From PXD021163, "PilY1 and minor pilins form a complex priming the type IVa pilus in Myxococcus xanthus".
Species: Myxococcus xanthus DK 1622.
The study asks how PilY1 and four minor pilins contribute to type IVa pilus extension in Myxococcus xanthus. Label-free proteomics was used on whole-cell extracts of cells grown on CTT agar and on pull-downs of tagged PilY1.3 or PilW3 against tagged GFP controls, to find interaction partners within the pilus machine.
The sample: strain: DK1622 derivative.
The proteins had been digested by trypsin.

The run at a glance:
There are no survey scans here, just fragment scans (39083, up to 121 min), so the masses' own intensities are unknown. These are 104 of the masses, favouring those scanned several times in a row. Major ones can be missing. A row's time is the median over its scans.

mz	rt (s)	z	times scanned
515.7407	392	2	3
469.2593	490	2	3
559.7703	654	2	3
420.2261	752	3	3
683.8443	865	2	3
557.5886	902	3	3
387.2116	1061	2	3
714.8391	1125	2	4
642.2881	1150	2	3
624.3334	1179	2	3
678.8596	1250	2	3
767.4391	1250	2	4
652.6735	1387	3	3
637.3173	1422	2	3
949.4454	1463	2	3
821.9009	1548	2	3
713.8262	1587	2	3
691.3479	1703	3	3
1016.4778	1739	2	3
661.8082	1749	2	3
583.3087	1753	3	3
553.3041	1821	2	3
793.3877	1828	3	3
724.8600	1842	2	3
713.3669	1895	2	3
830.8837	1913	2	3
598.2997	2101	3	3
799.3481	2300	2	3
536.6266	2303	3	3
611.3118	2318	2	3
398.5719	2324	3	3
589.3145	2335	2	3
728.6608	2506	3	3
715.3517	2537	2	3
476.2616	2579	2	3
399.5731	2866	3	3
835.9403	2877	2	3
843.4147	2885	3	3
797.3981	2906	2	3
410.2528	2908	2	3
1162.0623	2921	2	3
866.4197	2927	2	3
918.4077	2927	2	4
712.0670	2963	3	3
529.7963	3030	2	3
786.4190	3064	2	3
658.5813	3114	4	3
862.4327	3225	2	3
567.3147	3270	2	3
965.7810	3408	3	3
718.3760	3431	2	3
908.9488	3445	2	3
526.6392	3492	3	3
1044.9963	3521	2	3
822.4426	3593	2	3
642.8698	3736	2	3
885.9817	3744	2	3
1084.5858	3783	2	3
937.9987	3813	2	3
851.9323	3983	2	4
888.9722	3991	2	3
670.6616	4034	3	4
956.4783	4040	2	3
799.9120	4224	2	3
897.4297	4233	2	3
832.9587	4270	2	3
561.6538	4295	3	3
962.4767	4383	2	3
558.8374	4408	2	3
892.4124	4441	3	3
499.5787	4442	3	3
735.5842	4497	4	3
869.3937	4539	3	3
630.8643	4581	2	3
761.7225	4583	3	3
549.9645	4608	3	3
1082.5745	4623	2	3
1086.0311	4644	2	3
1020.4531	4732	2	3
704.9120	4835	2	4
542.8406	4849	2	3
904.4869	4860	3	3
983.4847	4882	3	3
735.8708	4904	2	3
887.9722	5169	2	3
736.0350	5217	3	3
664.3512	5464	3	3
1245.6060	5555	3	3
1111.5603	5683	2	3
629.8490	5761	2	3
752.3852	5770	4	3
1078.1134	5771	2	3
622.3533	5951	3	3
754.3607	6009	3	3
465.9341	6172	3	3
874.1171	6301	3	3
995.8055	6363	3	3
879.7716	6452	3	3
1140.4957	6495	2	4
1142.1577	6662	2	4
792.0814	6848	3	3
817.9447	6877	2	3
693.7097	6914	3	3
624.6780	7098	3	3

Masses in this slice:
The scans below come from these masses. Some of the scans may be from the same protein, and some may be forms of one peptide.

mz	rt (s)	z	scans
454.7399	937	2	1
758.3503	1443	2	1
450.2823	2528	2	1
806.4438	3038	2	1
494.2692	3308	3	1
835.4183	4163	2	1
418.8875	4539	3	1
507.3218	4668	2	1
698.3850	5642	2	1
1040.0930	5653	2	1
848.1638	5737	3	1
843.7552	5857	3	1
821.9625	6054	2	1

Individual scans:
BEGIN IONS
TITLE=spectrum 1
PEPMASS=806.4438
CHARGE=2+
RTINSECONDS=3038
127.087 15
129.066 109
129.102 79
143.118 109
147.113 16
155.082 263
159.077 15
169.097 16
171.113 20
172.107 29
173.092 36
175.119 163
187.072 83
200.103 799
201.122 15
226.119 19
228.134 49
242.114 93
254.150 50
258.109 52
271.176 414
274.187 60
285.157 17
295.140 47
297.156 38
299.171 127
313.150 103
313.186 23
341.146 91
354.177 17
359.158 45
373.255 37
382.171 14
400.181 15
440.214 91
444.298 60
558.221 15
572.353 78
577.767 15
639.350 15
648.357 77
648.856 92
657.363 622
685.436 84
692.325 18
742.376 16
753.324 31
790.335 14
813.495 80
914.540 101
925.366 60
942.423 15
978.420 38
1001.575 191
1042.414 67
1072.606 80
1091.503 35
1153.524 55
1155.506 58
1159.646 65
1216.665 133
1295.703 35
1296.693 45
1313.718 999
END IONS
Possible identities: {"AGAVPGSASTQLQAVVR": "almost certain"}
Source protein: PBS lyase HEAT-like repeat protein (MXAN_3838, Q1D5Q3)
Annotated peaks: 1313.718 [y(13)], 200.103 [b(3)], 657.363 [y(13)^2+], 271.176 [a(4)], 155.082 [int(PG)], 1001.575 [y(9)], 175.119 [y(1)], 1216.665 [y(12)], 299.171 [b(4)], 143.118 [int(AV-28)], 129.066 [b(2)], 313.150 [int(PGSA)], 914.540 [y(8)], 242.114 [int(PGS)], 648.856 [y(13)-18^2+ iso1], 685.436 [y(6)], 1072.606 [y(10)], 813.495 [y(7)], 572.353 [y(5)], 648.357 [y(13)-18^2+], 1159.646 [y(11)], 274.187 [y(2)], 444.298 [y(4)], 254.150 [int(VPG)], 228.134 [int(GAV)], 1296.693 [y(13)-17], 373.255 [y(3)], 1295.703 [y(13)-18], 172.107 [a(3)], 313.186 [int(LQA)], 171.113 [int(AV)], 400.181 [int(PGSAS)], 127.087 [int(PG-28)], 159.077 [int(SA)]

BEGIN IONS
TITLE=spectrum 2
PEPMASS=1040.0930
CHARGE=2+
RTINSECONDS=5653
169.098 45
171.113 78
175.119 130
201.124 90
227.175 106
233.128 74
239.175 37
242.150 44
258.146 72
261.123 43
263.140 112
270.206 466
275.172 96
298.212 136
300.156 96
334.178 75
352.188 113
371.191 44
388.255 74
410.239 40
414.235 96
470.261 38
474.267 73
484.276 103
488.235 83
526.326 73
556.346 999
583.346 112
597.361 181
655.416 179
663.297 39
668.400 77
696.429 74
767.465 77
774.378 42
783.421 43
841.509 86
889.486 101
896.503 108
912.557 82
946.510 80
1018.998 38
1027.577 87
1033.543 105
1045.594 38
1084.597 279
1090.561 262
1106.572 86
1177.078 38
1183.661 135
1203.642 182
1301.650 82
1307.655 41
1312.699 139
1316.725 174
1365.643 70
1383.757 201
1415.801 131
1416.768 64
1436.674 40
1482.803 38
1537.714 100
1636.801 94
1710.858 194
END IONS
Possible identities: {"LLAVEAVAEVGDASVVPALQK": "almost certain"}
Source protein: PBS lyase HEAT-like repeat protein (MXAN_3838, Q1D5Q3)
Annotated peaks: 556.346 [y(5)], 1084.597 [y(11)], 1383.757 [y(14)], 597.361 [b(6)], 655.416 [y(6)], 1312.699 [y(13)], 298.212 [b(3)], 1183.661 [y(12)], 896.503 [b(9)], 227.175 [b(2)], 300.156 [int(AVE)], 275.172 [y(2)], 1027.577 [y(10)], 841.509 [y(8)], 912.557 [y(9)], 171.113 [int(AV)], 767.465 [b(8)], 696.429 [b(7)], 388.255 [y(3)], 526.326 [b(5)], 258.146 [y(2)-17], 169.098 [int(PA)], 371.191 [int(AVEA)], 242.150 [int(LQ)], 410.239 [int(PALQ)], 1482.803 [y(15)]

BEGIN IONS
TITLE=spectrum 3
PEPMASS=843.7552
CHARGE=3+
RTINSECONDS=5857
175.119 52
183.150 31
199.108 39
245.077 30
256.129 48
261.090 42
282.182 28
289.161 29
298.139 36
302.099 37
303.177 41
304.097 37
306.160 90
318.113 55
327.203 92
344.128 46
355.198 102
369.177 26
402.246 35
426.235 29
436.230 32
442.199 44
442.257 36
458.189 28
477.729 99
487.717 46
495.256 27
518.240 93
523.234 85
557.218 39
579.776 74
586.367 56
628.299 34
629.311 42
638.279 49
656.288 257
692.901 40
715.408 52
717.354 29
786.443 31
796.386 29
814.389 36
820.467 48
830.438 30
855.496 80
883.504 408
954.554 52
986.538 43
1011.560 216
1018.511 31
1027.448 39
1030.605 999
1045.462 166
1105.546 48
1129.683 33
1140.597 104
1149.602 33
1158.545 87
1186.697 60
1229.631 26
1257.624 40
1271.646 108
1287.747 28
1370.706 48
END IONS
Possible identities: {"TPQTDASLC[Carbamidomethyl]AIVMEGAPAEALVAGR picked at isotope +1": "almost certain"}
Source protein: PBS lyase HEAT-like repeat protein (MXAN_3838, Q1D5Q3)
Annotated peaks: 883.504 [y(9)], 1011.560 [y(11)], 1045.462 [b(10)], 1271.646 [y(13)], 1140.597 [y(12)], 1158.545 [b(11)], 586.367 [y(6)], 318.113 [int(MEG)], 175.119 [y(1)], 715.408 [y(7)], 1370.706 [y(14)], 303.177 [y(3)], 1257.624 [b(12)], 199.108 [b(2)], 1027.448 [b(10)-18], 298.139 [int(PAE)], 442.257 [y(9)^2+], 814.389 [b(8)], 402.246 [y(4)], 786.443 [y(8)], 796.386 [b(8)-18], 369.177 [int(APAE)]

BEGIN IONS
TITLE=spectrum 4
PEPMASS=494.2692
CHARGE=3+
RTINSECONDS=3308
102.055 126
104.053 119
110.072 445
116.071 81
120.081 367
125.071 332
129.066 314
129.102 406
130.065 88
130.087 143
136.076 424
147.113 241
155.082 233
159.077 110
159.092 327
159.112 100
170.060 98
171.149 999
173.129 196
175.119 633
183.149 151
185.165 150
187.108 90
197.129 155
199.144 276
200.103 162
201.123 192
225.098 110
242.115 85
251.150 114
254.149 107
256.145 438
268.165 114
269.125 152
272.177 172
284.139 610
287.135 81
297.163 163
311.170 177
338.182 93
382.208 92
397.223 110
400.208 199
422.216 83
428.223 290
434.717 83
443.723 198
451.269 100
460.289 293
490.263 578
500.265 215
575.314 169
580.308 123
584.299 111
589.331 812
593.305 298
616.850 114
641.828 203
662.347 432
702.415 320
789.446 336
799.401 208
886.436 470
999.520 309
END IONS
Possible identities: {"VVPWLSHSDATLR": "almost certain"}
Source protein: PBS lyase HEAT-like repeat protein (MXAN_3838, Q1D5Q3)
Annotated peaks: 171.149 [a(2)], 175.119 [y(1)], 886.436 [y(8)], 110.072 [immonium H], 662.347 [y(6)], 159.092 [immonium W], 999.520 [y(9)], 593.305 [y(10)^2+], 460.289 [y(4)], 428.223 [y(11)^3+], 199.144 [b(2)], 500.265 [y(9)^2+], 799.401 [y(7)], 641.828 [y(11)^2+], 400.208 [y(7)^2+], 443.723 [y(8)^2+], 575.314 [y(5)], 584.299 [y(10)-18^2+], 397.223 [int(PWL)], 338.182 [int(LSH)], 434.717 [y(8)-18^2+]

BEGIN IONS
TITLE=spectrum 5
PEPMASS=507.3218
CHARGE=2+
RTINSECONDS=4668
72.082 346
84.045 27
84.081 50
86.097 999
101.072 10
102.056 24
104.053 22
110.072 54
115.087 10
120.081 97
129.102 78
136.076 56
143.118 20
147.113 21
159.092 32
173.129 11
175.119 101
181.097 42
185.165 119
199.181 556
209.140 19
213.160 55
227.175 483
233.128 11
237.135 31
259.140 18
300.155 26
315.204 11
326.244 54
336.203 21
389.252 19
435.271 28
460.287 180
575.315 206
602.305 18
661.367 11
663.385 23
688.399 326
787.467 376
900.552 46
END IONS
Possible identities: {"LLVLDALTR": "almost certain"}
Source protein: PBS lyase HEAT-like repeat protein (MXAN_3838, Q1D5Q3)
Annotated peaks: 86.097 [immonium L/I], 199.181 [a(2)], 227.175 [b(2)], 787.467 [y(7)], 72.082 [immonium V], 688.399 [y(6)], 575.315 [y(5)], 460.287 [y(4)], 185.165 [int(LV-28)], 175.119 [y(1)], 213.160 [int(LV)], 326.244 [b(3)], 900.552 [y(8)], 300.155 [int(LDA)], 389.252 [y(3)], 259.140 [y(2)-17]

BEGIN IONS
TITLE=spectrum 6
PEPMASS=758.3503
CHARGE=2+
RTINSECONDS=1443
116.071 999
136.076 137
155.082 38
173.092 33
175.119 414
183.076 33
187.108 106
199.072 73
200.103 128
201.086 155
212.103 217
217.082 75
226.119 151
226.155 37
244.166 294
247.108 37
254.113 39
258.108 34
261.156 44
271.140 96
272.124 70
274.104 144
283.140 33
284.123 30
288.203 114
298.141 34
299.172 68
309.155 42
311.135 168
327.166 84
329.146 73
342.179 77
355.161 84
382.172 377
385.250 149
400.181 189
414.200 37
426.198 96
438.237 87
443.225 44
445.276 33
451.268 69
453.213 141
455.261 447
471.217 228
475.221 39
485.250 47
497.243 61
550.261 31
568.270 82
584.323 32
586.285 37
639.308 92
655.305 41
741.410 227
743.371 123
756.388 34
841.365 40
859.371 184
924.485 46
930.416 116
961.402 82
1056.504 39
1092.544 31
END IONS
Possible identities: {"EAAGAAPASASTASEGAP": "almost certain"}
Source protein: PBS lyase HEAT-like repeat protein (MXAN_3838, Q1D5Q3)
Annotated peaks: 116.071 [y(1)], 382.172 [b(5)-18], 471.217 [b(6)], 400.181 [b(5)], 859.371 [y(10)-18], 311.135 [b(4)-18], 201.086 [b(2)], 226.119 [y(3)-18], 274.104 [int(SEG)], 453.213 [b(6)-18], 200.103 [int(AAG)], 930.416 [y(11)-18], 187.108 [y(2)], 271.140 [int(AAGA)], 639.308 [b(8)], 327.166 [int(APAS)], 355.161 [y(4)-18], 568.270 [b(7)], 217.082 [int(SE)], 329.146 [b(4)], 199.072 [int(SE-18)], 272.124 [b(3)], 443.225 [a(6)], 1056.504 [b(13)], 254.113 [b(3)-18], 414.200 [int(PASAS)], 258.108 [int(EGA)], 173.092 [a(2)], 183.076 [b(2)-18], 550.261 [b(7)-18]

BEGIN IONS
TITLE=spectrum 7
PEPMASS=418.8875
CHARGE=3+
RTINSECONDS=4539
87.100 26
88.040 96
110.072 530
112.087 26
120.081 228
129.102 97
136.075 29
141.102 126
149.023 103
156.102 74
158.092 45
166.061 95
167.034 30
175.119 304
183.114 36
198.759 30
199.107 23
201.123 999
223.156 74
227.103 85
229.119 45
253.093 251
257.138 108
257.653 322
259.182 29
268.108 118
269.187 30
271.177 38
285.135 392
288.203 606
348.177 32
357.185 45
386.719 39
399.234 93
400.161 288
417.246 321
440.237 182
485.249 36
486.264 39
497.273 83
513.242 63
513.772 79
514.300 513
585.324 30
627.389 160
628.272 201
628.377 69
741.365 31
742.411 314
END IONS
Possible identities: {"DLFHDLPEIR": "almost certain"}
Source protein: PBS lyase HEAT-like repeat protein (MXAN_3838, Q1D5Q3)
Annotated peaks: 201.123 [a(2)], 288.203 [y(2)], 110.072 [immonium H], 514.300 [y(4)], 285.135 [int(FH)], 257.653 [y(4)^2+], 417.246 [y(3)], 742.411 [y(6)], 175.119 [y(1)], 400.161 [int(FHD)], 253.093 [int(HD)], 120.081 [immonium F], 628.272 [b(5)], 440.237 [y(7)^2+], 627.389 [y(5)], 257.138 [int(FH-28)], 88.040 [a(1)], 399.234 [y(3)-18], 227.103 [int(PE)], 497.273 [y(4)-17], 513.772 [y(8)^2+], 513.242 [b(4)], 229.119 [b(2)], 158.092 [y(1)-17], 271.177 [y(2)-17], 485.249 [a(4)], 741.365 [b(6)], 112.087 [immonium R-17], 199.107 [int(PE-28)]

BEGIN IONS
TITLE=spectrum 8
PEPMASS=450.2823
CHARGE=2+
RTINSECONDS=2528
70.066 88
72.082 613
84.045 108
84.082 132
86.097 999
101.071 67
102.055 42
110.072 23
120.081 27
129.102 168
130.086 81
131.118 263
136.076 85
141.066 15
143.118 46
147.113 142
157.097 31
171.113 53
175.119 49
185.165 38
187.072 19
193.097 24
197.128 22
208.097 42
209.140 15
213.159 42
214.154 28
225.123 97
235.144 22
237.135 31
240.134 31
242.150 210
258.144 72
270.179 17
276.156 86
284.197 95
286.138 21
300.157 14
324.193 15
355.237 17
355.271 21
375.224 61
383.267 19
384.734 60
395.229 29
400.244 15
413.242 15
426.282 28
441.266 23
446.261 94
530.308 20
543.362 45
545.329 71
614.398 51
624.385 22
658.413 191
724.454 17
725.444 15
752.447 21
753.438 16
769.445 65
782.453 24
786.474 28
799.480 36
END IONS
Possible identities: {"LQLVAVEK": "almost certain"}
Source protein: PBS lyase HEAT-like repeat protein (MXAN_3838, Q1D5Q3)
Annotated peaks: 86.097 [immonium L/I], 72.082 [immonium V], 242.150 [b(2)], 658.413 [y(6)], 129.102 [y(1)-18], 147.113 [y(1)], 84.082 [immonium K-17], 84.045 [immonium E-18], 225.123 [b(2)-17], 284.197 [int(LVA)], 446.261 [y(4)], 276.156 [y(2)], 130.086 [y(1)-17], 258.144 [y(2)-18], 545.329 [y(5)], 101.071 [immonium Q], 769.445 [y(7)-17], 375.224 [y(3)], 384.734 [y(7)-18^2+], 171.113 [int(VA)], 143.118 [int(VA-28)], 102.055 [immonium E], 213.159 [int(LV)], 185.165 [int(LV-28)], 214.154 [a(2)], 786.474 [y(7)], 383.267 [int(LVAV)], 355.237 [b(3)], 270.179 [int(VAV)], 300.157 [int(AVE)]

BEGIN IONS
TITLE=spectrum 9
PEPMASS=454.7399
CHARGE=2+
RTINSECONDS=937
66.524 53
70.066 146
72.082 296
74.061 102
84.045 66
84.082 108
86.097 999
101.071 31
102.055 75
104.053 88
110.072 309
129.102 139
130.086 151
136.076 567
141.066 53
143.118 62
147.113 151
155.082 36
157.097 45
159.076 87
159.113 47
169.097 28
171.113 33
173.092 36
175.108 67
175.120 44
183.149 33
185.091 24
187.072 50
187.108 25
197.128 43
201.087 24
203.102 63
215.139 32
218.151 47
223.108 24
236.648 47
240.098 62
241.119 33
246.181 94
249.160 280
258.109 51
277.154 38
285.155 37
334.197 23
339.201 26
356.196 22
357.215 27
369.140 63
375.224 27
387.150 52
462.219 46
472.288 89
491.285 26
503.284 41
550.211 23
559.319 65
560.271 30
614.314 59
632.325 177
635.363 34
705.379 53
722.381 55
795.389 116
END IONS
Possible identities: {"LYEQEVK": "almost certain"}
Source protein: PBS lyase HEAT-like repeat protein (MXAN_3838, Q1D5Q3)
Annotated peaks: 86.097 [immonium L/I], 136.076 [immonium Y], 72.082 [immonium V], 249.160 [a(2)], 632.325 [y(5)], 130.086 [y(1)-17], 147.113 [y(1)], 129.102 [y(1)-18], 795.389 [y(6)], 84.082 [immonium K-17], 246.181 [y(2)], 102.055 [immonium E], 84.045 [immonium E-18], 369.140 [int(EQE-18)], 240.098 [int(EQ-18)], 614.314 [y(5)-18], 387.150 [int(EQE)], 258.109 [int(EQ)], 503.284 [y(4)], 277.154 [b(2)], 101.071 [immonium Q], 375.224 [y(3)], 357.215 [y(3)-18], 550.211 [int(YEQE)]

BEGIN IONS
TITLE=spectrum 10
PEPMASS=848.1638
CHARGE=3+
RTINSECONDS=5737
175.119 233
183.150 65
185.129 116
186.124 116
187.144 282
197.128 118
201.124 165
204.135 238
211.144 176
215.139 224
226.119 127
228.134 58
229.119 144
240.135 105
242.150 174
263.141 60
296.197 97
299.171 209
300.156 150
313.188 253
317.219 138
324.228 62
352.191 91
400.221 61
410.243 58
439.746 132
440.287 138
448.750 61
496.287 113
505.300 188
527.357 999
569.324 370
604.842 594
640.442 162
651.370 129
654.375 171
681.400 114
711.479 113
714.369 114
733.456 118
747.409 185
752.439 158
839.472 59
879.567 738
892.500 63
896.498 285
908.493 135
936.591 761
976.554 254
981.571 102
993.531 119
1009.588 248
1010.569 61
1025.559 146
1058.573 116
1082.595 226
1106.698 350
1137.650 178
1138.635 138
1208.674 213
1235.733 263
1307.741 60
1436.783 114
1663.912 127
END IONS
Possible identities: {"LARPATAASGLQAVEGLGPAALPLLGK": "almost certain"}
Source protein: PBS lyase HEAT-like repeat protein (MXAN_3838, Q1D5Q3)
Annotated peaks: 527.357 [y(5)], 936.591 [y(10)], 879.567 [y(9)], 604.842 [b(13)^2+], 569.324 [b(12)^2+], 1106.698 [y(12)], 896.498 [b(10)], 1235.733 [y(13)], 313.188 [int(LQA)], 1009.588 [b(11)], 204.135 [y(2)], 1208.674 [b(13)], 299.171 [int(GLQ)], 505.300 [b(11)^2+], 747.409 [b(16)^2+], 1137.650 [b(12)], 211.144 [int(LP)], 242.150 [int(LQ)], 654.375 [b(14)^2+], 201.124 [int(VE-28)], 640.442 [y(6)], 752.439 [b(8)], 300.156 [int(AVE)], 229.119 [int(VE)], 317.219 [y(3)], 440.287 [y(9)^2+], 439.746 [b(10)-18^2+], 226.119 [int(GPA)], 1663.912 [b(18)], 186.124 [y(2)-18], 185.129 [b(2)], 681.400 [b(7)], 1436.783 [b(15)], 496.287 [b(11)-18^2+], 711.479 [y(7)], 240.135 [int(PAA)], 183.150 [int(LP-28)], 324.228 [int(LPL)], 448.750 [b(10)^2+], 1307.741 [b(14)], 839.472 [b(9)], 228.134 [int(GLG)]

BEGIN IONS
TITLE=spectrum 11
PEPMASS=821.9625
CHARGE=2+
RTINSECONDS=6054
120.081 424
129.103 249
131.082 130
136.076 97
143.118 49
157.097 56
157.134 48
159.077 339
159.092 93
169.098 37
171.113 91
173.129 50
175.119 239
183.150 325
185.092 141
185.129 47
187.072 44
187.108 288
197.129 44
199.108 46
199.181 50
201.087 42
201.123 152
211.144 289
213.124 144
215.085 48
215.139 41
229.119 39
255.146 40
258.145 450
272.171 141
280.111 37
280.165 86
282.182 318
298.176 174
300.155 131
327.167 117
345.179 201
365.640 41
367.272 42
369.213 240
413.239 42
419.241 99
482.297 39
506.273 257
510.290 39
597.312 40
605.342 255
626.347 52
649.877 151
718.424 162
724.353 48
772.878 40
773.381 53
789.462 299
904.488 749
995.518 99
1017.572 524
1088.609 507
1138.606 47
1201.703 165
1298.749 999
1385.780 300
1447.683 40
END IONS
Possible identities: {"SAVSPLAIDAIVSFPR": "almost certain"}
Source protein: PBS lyase HEAT-like repeat protein (MXAN_3838, Q1D5Q3)
Annotated peaks: 1298.749 [y(12)], 904.488 [y(8)], 1017.572 [y(9)], 1088.609 [y(10)], 258.145 [b(3)], 120.081 [immonium F], 159.077 [b(2)], 183.150 [int(PL-28)], 282.182 [int(PLA)], 1385.780 [y(13)], 789.462 [y(7)], 211.144 [int(PL)], 187.108 [int(VS)], 506.273 [y(4)], 605.342 [y(5)], 369.213 [int(SPLA)], 175.119 [y(1)], 345.179 [b(4)], 298.176 [int(SPL)], 1201.703 [y(11)], 718.424 [y(6)], 201.123 [int(ID-28)], 649.877 [y(12)^2+], 185.092 [int(SP)], 272.171 [y(2)], 300.155 [int(AID)], 131.082 [a(2)], 327.167 [b(4)-18], 419.241 [y(3)], 171.113 [int(AV)], 280.165 [int(SPL-18)], 157.097 [int(SP-28)], 626.347 [b(7)], 143.118 [int(AV-28)], 157.134 [int(LA-28)], 185.129 [int(LA)], 187.072 [int(DA)], 413.239 [int(LAID)], 255.146 [y(2)-17], 510.290 [int(PLAID)], 229.119 [int(ID)], 169.098 [int(VS-18)]

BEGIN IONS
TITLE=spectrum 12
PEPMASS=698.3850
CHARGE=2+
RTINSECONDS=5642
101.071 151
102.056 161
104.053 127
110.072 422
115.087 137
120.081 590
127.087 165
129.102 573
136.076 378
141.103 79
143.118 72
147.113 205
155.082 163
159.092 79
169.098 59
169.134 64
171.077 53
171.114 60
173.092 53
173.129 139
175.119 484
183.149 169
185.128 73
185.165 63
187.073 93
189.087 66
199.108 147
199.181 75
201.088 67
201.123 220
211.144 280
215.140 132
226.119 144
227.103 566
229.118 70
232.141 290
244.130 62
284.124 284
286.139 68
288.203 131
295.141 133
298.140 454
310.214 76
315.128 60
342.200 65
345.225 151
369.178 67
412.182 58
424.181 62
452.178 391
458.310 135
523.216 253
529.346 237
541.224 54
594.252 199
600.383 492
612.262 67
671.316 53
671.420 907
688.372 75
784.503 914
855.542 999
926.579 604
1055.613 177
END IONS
Possible identities: {"EGGPEAALAAALLGR": "almost certain"}
Source protein: PBS lyase HEAT-like repeat protein (MXAN_3838, Q1D5Q3)
Annotated peaks: 855.542 [y(9)], 784.503 [y(8)], 671.420 [y(7)], 926.579 [y(10)], 227.103 [int(PE)], 600.383 [y(6)], 175.119 [y(1)], 298.140 [int(PEA)], 452.178 [b(5)-18], 232.141 [y(2)], 284.124 [int(GPE)], 523.216 [b(6)-18], 529.346 [y(5)], 594.252 [b(7)-18], 1055.613 [y(11)], 127.087 [int(GP-28)], 155.082 [int(GP)], 102.056 [a(1)], 345.225 [y(3)], 199.108 [int(PE-28)], 458.310 [y(4)], 187.073 [b(2)], 185.128 [int(AL)], 143.118 [int(LG-28)], 612.262 [b(7)], 201.088 [int(EA)], 369.178 [int(PEAA)], 171.114 [int(LG)], 541.224 [b(6)], 173.092 [int(EA-28)]

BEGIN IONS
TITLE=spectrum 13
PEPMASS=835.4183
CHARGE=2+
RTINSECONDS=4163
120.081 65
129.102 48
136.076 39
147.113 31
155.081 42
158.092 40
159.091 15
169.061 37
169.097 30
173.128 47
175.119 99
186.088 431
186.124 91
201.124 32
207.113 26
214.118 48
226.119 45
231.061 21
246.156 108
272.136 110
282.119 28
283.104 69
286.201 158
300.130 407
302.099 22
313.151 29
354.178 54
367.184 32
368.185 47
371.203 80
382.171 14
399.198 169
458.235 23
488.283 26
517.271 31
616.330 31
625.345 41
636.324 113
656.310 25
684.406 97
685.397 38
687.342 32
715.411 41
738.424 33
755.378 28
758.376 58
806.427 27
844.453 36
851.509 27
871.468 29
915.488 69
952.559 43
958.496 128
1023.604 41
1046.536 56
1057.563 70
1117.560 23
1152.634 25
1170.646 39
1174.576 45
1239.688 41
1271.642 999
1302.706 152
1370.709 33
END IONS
Possible identities: {"NANVPGAMAEVVAAEAR": "almost certain"}
Source protein: PBS lyase HEAT-like repeat protein (MXAN_3838, Q1D5Q3)
Annotated peaks: 1271.642 [y(13)], 186.088 [b(2)], 300.130 [b(3)], 399.198 [b(4)], 636.324 [y(13)^2+], 272.136 [a(3)], 246.156 [y(2)], 175.119 [y(1)], 186.124 [int(NV-28)], 371.203 [a(4)], 915.488 [y(9)], 283.104 [b(3)-17], 1046.536 [y(10)], 214.118 [int(NV)], 226.119 [int(PGA)], 155.081 [int(PG)], 715.411 [y(7)], 158.092 [a(2)], 169.061 [b(2)-17], 844.453 [y(8)], 1370.709 [y(14)], 517.271 [y(5)], 282.119 [b(3)-18], 1117.560 [y(11)], 382.171 [b(4)-17]

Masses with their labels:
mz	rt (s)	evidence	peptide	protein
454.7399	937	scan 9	LYEQEVK	PBS lyase HEAT-like repeat protein (Q1D5Q3)
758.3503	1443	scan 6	EAAGAAPASASTASEGAP	PBS lyase HEAT-like repeat protein (Q1D5Q3)
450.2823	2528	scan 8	LQLVAVEK	PBS lyase HEAT-like repeat protein (Q1D5Q3)
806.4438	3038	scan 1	AGAVPGSASTQLQAVVR	PBS lyase HEAT-like repeat protein (Q1D5Q3)
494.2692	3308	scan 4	VVPWLSHSDATLR	PBS lyase HEAT-like repeat protein (Q1D5Q3)
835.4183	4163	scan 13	NANVPGAMAEVVAAEAR	PBS lyase HEAT-like repeat protein (Q1D5Q3)
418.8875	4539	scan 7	DLFHDLPEIR	PBS lyase HEAT-like repeat protein (Q1D5Q3)
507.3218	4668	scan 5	LLVLDALTR	PBS lyase HEAT-like repeat protein (Q1D5Q3)
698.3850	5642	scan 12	EGGPEAALAAALLGR	PBS lyase HEAT-like repeat protein (Q1D5Q3)
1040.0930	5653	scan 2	LLAVEAVAEVGDASVVPALQK	PBS lyase HEAT-like repeat protein (Q1D5Q3)
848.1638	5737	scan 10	LARPATAASGLQAVEGLGPAALPLLGK	PBS lyase HEAT-like repeat protein (Q1D5Q3)
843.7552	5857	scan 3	TPQTDASLC[Carbamidomethyl]AIVMEGAPAEALVAGR picked at isotope +1	PBS lyase HEAT-like repeat protein (Q1D5Q3)
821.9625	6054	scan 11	SAVSPLAIDAIVSFPR	PBS lyase HEAT-like repeat protein (Q1D5Q3)

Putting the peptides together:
- Scans 1, 2, 3, 4, 5, 6, 7, 8, 9, 10, 11, 12 and 13: 13 peptides of PBS lyase HEAT-like repeat protein (MXAN_3838, Q1D5Q3). These scans cover residues 139-155, 254-302, 319-386, 564-604, 648-657 and 689-706 of its 706 residues.